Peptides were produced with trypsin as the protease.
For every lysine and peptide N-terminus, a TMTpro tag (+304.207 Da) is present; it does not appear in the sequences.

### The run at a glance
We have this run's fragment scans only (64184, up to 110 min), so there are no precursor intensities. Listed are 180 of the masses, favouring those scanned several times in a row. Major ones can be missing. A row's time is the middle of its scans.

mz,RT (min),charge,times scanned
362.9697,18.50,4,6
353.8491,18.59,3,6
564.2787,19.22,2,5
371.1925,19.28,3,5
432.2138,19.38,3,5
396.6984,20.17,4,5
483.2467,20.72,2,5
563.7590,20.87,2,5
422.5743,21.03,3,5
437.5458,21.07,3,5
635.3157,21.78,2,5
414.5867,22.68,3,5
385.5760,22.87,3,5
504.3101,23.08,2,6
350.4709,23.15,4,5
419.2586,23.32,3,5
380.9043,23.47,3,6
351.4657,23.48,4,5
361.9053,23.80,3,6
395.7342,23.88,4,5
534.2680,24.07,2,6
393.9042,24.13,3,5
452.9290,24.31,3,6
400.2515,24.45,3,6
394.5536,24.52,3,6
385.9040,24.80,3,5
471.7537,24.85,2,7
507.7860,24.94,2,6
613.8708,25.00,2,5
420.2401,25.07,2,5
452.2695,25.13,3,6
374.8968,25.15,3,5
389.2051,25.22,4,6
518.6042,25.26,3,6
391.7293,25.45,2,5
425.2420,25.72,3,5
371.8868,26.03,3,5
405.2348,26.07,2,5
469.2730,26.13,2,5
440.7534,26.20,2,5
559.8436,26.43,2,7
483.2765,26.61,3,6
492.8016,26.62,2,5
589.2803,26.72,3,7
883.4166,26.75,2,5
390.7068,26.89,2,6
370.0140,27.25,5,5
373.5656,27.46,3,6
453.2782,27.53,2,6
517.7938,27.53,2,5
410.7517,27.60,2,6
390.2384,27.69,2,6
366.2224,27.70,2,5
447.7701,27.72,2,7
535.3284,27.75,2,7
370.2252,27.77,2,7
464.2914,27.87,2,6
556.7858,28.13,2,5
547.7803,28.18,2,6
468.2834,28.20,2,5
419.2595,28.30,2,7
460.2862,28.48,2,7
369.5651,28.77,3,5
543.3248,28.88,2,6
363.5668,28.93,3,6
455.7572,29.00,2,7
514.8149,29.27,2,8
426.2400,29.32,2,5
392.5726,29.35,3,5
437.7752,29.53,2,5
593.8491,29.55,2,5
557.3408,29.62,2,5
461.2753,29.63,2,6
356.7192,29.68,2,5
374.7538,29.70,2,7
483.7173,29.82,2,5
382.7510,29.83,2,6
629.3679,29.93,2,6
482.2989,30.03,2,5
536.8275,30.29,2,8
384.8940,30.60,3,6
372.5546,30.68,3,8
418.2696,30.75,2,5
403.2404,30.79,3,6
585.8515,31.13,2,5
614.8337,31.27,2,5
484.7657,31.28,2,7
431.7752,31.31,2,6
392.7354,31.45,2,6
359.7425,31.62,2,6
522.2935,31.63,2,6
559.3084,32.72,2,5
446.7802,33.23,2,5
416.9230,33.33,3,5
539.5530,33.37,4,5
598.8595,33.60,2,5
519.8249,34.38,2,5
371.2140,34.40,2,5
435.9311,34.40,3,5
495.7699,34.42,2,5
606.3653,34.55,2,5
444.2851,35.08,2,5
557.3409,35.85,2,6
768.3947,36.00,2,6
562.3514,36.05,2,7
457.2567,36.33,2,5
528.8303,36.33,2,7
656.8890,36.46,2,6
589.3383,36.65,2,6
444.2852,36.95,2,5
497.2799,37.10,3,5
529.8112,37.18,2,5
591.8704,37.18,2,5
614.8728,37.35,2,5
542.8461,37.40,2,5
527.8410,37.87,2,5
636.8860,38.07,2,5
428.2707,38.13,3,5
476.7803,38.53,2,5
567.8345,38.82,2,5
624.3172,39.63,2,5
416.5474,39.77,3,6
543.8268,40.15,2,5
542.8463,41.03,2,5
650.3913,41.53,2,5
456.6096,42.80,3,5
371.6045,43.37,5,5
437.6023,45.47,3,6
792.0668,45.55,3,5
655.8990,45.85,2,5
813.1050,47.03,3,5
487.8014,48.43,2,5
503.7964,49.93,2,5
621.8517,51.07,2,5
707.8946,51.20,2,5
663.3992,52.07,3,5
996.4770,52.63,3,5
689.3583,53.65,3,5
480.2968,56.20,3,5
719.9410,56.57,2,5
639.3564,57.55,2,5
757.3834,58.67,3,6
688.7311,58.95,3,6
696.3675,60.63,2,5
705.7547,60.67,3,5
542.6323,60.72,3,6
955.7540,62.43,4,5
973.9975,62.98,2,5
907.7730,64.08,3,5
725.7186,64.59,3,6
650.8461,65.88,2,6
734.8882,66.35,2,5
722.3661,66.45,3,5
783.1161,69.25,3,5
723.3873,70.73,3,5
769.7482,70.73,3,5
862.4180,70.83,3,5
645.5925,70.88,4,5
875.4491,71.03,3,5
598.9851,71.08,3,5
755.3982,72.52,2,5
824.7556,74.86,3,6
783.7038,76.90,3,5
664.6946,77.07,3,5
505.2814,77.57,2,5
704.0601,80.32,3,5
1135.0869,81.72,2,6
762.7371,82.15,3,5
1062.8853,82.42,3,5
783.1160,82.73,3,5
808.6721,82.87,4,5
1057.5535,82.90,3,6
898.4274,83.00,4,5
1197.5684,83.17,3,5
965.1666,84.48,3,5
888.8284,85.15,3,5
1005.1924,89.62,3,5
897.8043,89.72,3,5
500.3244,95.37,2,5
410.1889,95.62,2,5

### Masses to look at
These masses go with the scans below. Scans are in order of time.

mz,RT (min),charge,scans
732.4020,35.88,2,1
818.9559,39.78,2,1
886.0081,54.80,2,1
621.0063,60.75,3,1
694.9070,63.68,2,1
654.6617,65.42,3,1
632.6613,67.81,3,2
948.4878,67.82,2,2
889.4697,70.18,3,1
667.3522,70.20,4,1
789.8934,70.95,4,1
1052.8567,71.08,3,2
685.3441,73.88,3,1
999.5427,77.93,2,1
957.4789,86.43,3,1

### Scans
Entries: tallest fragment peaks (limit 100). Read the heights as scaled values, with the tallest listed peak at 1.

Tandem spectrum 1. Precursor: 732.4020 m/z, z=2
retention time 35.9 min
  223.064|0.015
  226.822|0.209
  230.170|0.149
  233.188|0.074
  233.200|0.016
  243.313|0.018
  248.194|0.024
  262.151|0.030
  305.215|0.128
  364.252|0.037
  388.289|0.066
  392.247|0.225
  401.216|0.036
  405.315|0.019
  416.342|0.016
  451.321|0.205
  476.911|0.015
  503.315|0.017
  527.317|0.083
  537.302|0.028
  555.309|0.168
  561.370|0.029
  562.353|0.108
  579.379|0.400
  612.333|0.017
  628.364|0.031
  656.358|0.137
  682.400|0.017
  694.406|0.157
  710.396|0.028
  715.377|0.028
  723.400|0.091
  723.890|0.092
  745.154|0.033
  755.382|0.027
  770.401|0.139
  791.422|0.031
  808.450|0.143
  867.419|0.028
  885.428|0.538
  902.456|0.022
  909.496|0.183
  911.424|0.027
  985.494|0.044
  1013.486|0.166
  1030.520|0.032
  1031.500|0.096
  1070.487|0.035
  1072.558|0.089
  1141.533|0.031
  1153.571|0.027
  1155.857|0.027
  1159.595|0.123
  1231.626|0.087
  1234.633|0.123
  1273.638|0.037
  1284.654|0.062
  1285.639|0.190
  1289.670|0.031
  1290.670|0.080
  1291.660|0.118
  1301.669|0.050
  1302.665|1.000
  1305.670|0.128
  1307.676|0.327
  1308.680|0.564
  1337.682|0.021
Best match: SYTNDQK
Reliability: almost certain, 99%
Next best: none in contention
Annotation: y1 = 451.321; y2 = 579.379; y3 = 694.406; y4 = 808.450; y5 = 909.496; y6 = 1072.558; b1 = 392.247; b2 = 555.309; b3 = 656.358; b4 = 770.401; b5 = 885.428; b6 = 1013.486; y2-H2O = 561.370; y2-NH3 = 562.353; y4-NH3 = 791.422; b2-H2O = 537.302; b5-H2O = 867.419; a1 = 364.252; a2 = 527.317; a3 = 628.364; a6 = 985.494; parent-H2O++ = 723.400; parent-NH3++ = 723.890; intact tag = 305.215

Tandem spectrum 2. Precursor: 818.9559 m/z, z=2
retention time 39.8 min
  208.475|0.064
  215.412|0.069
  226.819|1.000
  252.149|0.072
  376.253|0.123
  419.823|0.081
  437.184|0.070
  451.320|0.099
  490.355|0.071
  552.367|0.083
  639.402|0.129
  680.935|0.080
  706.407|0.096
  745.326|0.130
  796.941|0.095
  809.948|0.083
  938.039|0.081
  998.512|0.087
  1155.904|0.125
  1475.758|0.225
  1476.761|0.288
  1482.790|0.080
Best match: ATQTYESTK
Reliability: almost certain, 99%
Next best: none in contention
Annotation: y1 = 451.320; y2 = 552.367; y3 = 639.402; b1 = 376.253; b4 = 706.407; b6 = 998.512; parent-H2O++ = 809.948

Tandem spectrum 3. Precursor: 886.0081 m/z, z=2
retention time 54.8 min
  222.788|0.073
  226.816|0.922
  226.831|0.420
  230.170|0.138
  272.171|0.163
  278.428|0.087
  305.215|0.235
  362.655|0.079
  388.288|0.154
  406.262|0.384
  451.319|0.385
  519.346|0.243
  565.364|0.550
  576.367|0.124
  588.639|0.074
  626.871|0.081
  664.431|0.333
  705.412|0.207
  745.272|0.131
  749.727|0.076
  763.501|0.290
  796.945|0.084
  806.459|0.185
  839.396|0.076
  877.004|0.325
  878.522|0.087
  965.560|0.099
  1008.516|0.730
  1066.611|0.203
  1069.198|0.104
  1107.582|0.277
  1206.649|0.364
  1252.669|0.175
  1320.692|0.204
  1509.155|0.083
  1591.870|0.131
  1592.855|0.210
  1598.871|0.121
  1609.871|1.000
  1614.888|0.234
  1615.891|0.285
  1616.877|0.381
Best match: TLGETSDVVNK
Reliability: almost certain, 99%
Next best: none in contention
Annotation: y1 = 451.319; y2 = 565.364; y3 = 664.431; y4 = 763.501; y5 = 878.522; y6 = 965.560; y7 = 1066.611; y9 = 1252.669; b1 = 406.262; b2 = 519.346; b3 = 576.367; b4 = 705.412; b5 = 806.459; b7 = 1008.516; b8 = 1107.582; b9 = 1206.649; b10 = 1320.692; parent-H2O++ = 877.004; intact tag = 305.215

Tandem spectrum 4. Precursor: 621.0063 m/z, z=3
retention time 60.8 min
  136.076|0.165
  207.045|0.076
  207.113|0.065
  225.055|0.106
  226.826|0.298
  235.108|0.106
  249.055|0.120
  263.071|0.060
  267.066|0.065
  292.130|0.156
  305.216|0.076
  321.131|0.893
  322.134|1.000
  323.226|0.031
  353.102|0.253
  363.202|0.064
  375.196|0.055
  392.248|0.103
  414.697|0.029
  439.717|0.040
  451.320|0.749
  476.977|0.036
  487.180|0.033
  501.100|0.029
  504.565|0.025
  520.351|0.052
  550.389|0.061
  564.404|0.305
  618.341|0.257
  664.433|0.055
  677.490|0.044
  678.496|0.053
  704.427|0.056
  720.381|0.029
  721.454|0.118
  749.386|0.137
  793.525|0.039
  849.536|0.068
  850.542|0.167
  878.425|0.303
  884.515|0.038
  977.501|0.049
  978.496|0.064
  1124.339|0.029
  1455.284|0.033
Best match: SPEMEVYGNVK
Reliability: almost certain, 99%
Next best: none in contention
Annotation: y1 = 451.320; y2 = 550.389; y3 = 664.433; y4 = 721.454; y5 = 884.515; b1 = 392.248; b3 = 618.341; b4 = 749.386; b5 = 878.425; b6 = 977.501; y4-NH3 = 704.427; imm(Y) = 136.076; intact tag = 305.216

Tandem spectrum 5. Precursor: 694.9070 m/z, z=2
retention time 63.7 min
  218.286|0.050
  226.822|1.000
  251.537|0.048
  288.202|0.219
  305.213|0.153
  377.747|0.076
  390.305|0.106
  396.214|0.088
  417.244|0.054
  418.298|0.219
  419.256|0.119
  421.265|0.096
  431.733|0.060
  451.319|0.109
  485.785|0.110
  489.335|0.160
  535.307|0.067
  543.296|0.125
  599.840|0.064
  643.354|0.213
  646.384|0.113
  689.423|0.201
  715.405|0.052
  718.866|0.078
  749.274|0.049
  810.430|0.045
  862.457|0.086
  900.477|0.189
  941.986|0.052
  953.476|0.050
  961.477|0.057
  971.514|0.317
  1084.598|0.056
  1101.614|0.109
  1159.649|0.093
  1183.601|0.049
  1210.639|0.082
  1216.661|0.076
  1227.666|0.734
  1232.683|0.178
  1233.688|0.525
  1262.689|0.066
Best match: IAPGSLEEIR
Reliability: highly likely, 90%
Next best: none in contention
Annotation: y2 = 288.202; y3 = 417.244; y8 = 900.477; y9 = 971.514; b1 = 418.298; b2 = 489.335; b8 = 1101.614; a1 = 390.305; intact tag = 305.213

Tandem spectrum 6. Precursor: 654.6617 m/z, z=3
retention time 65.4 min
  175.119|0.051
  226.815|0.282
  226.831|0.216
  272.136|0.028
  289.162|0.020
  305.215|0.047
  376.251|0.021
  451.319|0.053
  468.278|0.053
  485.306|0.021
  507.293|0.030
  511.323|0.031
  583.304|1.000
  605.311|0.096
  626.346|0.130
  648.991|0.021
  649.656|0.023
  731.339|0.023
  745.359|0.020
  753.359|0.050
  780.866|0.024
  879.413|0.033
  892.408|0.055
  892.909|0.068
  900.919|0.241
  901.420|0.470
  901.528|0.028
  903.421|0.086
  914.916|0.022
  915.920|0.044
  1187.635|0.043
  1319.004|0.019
Best match: no confident match

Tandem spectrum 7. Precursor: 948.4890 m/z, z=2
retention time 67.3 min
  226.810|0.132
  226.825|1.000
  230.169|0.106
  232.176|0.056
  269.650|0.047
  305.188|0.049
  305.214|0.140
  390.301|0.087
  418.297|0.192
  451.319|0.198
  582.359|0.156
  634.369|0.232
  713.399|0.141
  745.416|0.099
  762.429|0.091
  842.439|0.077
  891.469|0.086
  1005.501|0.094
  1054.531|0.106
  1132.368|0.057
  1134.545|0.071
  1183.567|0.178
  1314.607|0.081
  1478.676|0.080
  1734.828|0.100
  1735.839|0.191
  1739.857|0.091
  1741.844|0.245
Best match: LTDQEYEMMK
Reliability: almost certain, 99%
Next best: none in contention
Annotation: y1 = 451.319; y2 = 582.359; y3 = 713.399; y4 = 842.439; y5 = 1005.501; y6 = 1134.545; y9 = 1478.676; b1 = 418.297; b3 = 634.369; b4 = 762.429; b5 = 891.469; b6 = 1054.531; b7 = 1183.567; b8 = 1314.607; a1 = 390.301; intact tag = 305.214

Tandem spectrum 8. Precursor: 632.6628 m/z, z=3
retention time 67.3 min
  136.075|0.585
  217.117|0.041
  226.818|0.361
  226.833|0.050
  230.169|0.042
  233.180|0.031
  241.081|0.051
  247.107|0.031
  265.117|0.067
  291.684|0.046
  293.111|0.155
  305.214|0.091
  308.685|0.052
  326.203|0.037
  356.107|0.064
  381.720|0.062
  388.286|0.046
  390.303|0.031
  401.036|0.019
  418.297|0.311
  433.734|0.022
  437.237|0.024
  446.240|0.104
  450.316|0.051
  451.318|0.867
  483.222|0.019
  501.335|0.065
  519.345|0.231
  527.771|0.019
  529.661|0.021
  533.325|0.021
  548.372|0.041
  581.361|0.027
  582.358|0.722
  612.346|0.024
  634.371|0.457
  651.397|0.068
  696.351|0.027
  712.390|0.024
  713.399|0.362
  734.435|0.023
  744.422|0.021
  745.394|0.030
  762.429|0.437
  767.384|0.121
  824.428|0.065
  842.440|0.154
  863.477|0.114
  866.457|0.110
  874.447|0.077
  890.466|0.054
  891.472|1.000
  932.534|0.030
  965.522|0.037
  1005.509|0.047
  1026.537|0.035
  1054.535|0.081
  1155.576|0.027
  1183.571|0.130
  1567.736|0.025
Same neutral mass as scan 7, in a different charge state and at about the same time. Shared peaks include that scan's b5, b6, b7, y1, y2, y3, y4 and y5.
Best match: LTDQEYEMMK
Reliability: almost certain, 99%
Next best: none in contention
Annotation: y1 = 451.318; y2 = 582.358; y2++ = 291.684; y3 = 713.399; y4 = 842.440; y5 = 1005.509; b1 = 418.297; b2 = 519.345; b3 = 634.371; b4 = 762.429; b5 = 891.472; b6 = 1054.535; b7 = 1183.571; y4-H2O = 824.428; b2-H2O = 501.335; b4-H2O = 744.422; b5-NH3 = 874.447; a1 = 390.303; a4 = 734.435; a5 = 863.477; a6 = 1026.537; a7 = 1155.576; internal EY-CO = 265.117; internal EY = 293.111; imm(Y) = 136.075; intact tag = 305.214

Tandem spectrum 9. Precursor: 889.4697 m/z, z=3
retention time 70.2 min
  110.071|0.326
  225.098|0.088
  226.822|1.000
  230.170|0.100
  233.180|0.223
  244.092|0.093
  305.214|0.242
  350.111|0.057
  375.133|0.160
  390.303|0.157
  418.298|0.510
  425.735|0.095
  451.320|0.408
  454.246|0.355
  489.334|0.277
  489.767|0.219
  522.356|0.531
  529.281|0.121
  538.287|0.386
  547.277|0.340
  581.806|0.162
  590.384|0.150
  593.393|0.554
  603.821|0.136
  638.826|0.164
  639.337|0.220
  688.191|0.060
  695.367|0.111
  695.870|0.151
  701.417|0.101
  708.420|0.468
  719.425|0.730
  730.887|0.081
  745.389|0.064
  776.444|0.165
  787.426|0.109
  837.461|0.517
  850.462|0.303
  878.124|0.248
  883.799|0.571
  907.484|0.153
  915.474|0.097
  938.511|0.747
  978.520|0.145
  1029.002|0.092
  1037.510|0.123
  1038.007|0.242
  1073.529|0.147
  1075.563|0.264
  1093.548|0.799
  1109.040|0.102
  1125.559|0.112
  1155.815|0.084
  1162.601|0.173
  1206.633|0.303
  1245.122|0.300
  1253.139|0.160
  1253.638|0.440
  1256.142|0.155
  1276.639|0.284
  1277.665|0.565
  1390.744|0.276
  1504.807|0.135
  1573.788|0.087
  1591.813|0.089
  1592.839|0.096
Best match: LATEMGADLAINSHTEDAAK
Reliability: almost certain, 99%
Next best: none in contention
Annotation: y1 = 451.320; y2 = 522.356; y3 = 593.393; y4 = 708.420; y5 = 837.461; y6 = 938.511; y7 = 1075.563; y7++ = 538.287; y8 = 1162.601; y8++ = 581.806; y9 = 1276.639; y9++ = 638.826; y10++ = 695.367; y11++ = 730.887; y12++ = 787.426; b1 = 418.298; b2 = 489.334; b3 = 590.384; b4 = 719.425; b5 = 850.462; b6 = 907.484; b7 = 978.520; b8 = 1093.548; b9 = 1206.633; b10 = 1277.665; b11 = 1390.744; b12 = 1504.807; b13 = 1591.813; b15++ = 915.474; b17++ = 1037.510; y7-H2O++ = 529.281; b4-H2O = 701.417; b17-NH3++ = 1029.002; a1 = 390.303; parent-NH3+++ = 883.799; internal SH = 225.098; internal GAD = 244.092; internal MGAD = 375.133; imm(H) = 110.071; intact tag = 305.214; y10++ M+1 = 695.870; b17++ M+1 = 1038.007

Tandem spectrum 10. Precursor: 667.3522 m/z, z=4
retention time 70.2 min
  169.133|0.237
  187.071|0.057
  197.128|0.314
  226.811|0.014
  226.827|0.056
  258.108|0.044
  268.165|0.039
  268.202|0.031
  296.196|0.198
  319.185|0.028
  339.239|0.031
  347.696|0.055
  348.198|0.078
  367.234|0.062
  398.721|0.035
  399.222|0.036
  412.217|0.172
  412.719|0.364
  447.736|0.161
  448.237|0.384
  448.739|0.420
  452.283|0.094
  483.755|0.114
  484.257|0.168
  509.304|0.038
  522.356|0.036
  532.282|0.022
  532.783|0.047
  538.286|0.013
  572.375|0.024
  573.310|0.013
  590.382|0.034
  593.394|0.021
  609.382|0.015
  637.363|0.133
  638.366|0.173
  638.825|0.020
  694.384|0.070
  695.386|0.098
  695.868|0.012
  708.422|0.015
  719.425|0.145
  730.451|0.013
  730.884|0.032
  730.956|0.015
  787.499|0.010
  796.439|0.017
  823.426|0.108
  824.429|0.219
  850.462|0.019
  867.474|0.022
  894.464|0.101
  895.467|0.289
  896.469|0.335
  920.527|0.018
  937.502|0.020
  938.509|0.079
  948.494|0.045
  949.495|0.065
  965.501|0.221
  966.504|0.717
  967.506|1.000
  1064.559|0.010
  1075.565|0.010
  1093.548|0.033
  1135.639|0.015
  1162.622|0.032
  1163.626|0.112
Same neutral mass as scan 9, at another charge and at about the same time. Shared peaks include that scan's y2, y3, y4, y6, y7, y7++, y9++ and y11++.
Best match: LATEMGADLAINSHTEDAAK
Reliability: highly likely, 90%
Next best: none in contention
Annotation: y2 = 522.356; y3 = 593.394; y4 = 708.422; y6 = 938.509; y7 = 1075.565; y7++ = 538.286; y9++ = 638.825; y11++ = 730.884; b3 = 590.382; b4 = 719.425; b5 = 850.462; b8 = 1093.548; b3-H2O = 572.375

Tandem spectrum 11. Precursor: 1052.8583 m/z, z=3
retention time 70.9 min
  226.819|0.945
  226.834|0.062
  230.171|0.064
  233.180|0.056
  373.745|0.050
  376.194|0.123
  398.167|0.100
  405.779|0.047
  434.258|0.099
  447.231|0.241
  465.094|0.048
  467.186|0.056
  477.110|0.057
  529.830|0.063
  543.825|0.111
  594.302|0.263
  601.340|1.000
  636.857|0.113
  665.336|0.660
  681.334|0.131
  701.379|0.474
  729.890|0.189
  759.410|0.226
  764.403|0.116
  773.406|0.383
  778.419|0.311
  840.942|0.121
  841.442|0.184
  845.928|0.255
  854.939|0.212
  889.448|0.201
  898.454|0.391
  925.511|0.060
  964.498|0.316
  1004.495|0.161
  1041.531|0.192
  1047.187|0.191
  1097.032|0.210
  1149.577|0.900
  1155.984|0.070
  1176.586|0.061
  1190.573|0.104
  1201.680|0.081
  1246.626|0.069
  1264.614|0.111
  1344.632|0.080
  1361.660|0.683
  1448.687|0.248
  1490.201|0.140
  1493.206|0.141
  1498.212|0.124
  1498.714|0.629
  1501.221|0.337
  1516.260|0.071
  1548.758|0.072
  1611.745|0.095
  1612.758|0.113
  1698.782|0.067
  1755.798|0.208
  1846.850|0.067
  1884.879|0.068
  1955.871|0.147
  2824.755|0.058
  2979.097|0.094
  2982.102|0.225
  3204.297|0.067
Best match: EKGYDAEGSYSPDGQWIAFASNR
Reliability: almost certain, 99%
Next best: none in contention
Annotation: y3 = 376.194; y4 = 447.231; y5 = 594.302; y6 = 665.336; y7 = 778.419; y8 = 964.498; y10 = 1149.577; y11 = 1264.614; y12 = 1361.660; y12++ = 681.334; y13 = 1448.687; y14 = 1611.745; y15 = 1698.782; y16 = 1755.798; y18 = 1955.871; b1 = 434.258; b4++ = 543.825; b5 = 1201.680; b5++ = 601.340; b6++ = 636.857; b7++ = 701.379; b8++ = 729.890; b9++ = 773.406; b10++ = 854.939; b11++ = 898.454; b13++ = 1004.495; b15++ = 1097.032; b17++ = 1246.626; y12-NH3 = 1344.632; b9-H2O++ = 764.403; b10-H2O++ = 845.928; b11-H2O++ = 889.448; parent-NH3+++ = 1047.187; internal PDGQ = 398.167; y14 M+1 = 1612.758

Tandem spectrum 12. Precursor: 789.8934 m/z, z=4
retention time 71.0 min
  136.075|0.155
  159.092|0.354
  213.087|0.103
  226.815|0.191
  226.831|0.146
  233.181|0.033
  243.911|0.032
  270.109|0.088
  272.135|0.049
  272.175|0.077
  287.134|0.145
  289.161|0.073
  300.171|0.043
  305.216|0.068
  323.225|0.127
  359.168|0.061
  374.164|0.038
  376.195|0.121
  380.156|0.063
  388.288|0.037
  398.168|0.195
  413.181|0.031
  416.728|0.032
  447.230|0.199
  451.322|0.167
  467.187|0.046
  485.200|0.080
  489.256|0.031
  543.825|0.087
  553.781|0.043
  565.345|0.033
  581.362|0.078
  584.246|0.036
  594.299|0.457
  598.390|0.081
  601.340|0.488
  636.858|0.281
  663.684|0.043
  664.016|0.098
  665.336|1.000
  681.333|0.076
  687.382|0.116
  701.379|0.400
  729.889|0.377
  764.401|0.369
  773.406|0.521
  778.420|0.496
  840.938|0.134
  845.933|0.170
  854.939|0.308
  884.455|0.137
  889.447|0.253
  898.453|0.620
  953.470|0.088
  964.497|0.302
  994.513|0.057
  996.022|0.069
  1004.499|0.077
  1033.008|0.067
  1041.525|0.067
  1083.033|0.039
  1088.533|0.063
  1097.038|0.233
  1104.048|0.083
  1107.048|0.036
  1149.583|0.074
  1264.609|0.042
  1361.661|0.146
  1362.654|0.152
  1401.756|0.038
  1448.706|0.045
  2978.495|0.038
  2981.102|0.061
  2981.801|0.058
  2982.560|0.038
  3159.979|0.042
Same neutral mass as scan 11, in a different charge state and at about the same time. Shared peaks include scan 11's y6, y7, y8, y10, y11, y12, y12++ and y13.
Best match: EKGYDAEGSYSPDGQWIAFASNR
Reliability: almost certain, 98%
Next best: none in contention
Annotation: y2 = 289.161; y3 = 376.195; y4 = 447.230; y5 = 594.299; y6 = 665.336; y7 = 778.420; y8 = 964.497; y10 = 1149.583; y11 = 1264.609; y12 = 1361.661; y12++ = 681.333; y13 = 1448.706; b4++ = 543.825; b5++ = 601.340; b6++ = 636.858; b7 = 1401.756; b7++ = 701.379; b8++ = 729.889; b9++ = 773.406; b10++ = 854.939; b11++ = 898.453; b13++ = 1004.499; b14++ = 1033.008; b15++ = 1097.038; y2-NH3 = 272.135; y3-NH3 = 359.168; b9-H2O++ = 764.401; b10-H2O++ = 845.933; b11-H2O++ = 889.447; b15-NH3++ = 1088.533; internal PD = 213.087; internal PDG = 270.109; internal WI-CO = 272.175; internal WI = 300.171; internal PDGQ = 398.168; internal PDGQW = 584.246; imm(Y) = 136.075; imm(W) = 159.092; intact tag = 305.216; y12 M+1 = 1362.654

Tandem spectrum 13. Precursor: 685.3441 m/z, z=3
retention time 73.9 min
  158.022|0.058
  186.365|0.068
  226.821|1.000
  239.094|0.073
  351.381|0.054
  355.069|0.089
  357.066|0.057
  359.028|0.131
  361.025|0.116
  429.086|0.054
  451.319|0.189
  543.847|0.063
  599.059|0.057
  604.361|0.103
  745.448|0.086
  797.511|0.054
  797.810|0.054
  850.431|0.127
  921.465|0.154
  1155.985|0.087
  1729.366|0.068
Best match: no confident match

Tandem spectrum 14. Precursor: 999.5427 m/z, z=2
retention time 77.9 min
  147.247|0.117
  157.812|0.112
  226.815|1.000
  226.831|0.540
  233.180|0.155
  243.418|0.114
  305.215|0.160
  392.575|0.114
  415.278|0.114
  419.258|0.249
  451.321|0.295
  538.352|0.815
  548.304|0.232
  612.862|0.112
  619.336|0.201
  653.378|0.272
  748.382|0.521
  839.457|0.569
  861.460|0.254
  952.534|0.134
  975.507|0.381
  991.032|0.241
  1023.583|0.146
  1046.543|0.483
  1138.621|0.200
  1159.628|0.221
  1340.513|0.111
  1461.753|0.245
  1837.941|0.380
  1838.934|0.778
Best match: NEAELNALWDSK
Reliability: almost certain, 99%
Next best: none in contention
Annotation: y1 = 451.321; y2 = 538.352; y3 = 653.378; y4 = 839.457; y5 = 952.534; y6 = 1023.583; b1 = 419.258; b2 = 548.304; b3 = 619.336; b4 = 748.382; b5 = 861.460; b6 = 975.507; b7 = 1046.543; b8 = 1159.628; parent-NH3++ = 991.032; intact tag = 305.215

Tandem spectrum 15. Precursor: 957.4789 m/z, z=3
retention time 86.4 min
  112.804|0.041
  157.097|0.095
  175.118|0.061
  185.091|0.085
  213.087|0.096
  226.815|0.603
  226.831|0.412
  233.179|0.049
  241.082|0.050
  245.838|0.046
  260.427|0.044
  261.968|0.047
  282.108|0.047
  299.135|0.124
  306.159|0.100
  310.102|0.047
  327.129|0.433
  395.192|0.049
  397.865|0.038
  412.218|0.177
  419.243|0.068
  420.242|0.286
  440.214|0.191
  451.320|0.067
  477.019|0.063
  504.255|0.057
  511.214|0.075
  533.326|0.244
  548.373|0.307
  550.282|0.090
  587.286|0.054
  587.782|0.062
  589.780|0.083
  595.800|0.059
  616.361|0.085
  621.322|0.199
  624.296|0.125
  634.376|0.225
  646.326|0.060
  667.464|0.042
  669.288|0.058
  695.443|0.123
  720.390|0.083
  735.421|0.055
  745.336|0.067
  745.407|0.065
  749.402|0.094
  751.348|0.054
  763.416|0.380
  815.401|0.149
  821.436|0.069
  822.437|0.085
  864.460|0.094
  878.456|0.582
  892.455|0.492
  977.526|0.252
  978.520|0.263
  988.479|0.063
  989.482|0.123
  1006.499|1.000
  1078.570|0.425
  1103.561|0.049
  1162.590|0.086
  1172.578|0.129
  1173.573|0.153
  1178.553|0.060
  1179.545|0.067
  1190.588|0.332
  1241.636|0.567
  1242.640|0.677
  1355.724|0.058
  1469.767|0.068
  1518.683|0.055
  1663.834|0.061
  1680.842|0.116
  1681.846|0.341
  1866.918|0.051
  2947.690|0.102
Best match: DITEENPSPDNIYTVGTVAMIMR
Reliability: almost certain, 99%
Next best: none in contention
Annotation: y1 = 175.118; y2 = 306.159; y3 = 419.243; y4 = 550.282; y5 = 621.322; y6 = 720.390; y7 = 821.436; y8 = 878.456; y9 = 977.526; y10 = 1078.570; y11 = 1241.636; y15 = 1680.842; b1 = 420.242; b2 = 533.326; b3 = 634.376; b4 = 763.416; b5 = 892.455; b6 = 1006.499; b7 = 1103.561; b8 = 1190.588; y15-NH3 = 1663.834; b3-H2O = 616.361; b4-H2O = 745.407; b6-H2O = 988.479; b6-NH3 = 989.482; b8-H2O = 1172.578; a4 = 735.421; a5 = 864.460; a8 = 1162.590; internal VG = 157.097; internal PS = 185.091; internal PD = 213.087; internal NPS = 299.135; internal PDN = 327.129; internal PDNI = 440.214; internal PSPDN = 511.214; internal PSPDNI = 624.296; b8-H2O M+1 = 1173.573; y11 M+1 = 1242.640

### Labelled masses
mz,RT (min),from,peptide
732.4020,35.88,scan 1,SYTNDQK
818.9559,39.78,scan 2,ATQTYESTK
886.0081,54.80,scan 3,TLGETSDVVNK
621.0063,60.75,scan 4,SPEMEVYGNVK
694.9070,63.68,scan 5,IAPGSLEEIR
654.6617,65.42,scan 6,no label
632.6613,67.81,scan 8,LTDQEYEMMK
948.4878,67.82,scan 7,LTDQEYEMMK
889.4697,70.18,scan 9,LATEMGADLAINSHTEDAAK
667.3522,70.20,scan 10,LATEMGADLAINSHTEDAAK
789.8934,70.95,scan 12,EKGYDAEGSYSPDGQWIAFASNR
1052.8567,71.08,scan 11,EKGYDAEGSYSPDGQWIAFASNR
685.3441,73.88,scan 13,no label
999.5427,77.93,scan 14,NEAELNALWDSK
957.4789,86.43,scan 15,DITEENPSPDNIYTVGTVAMIMR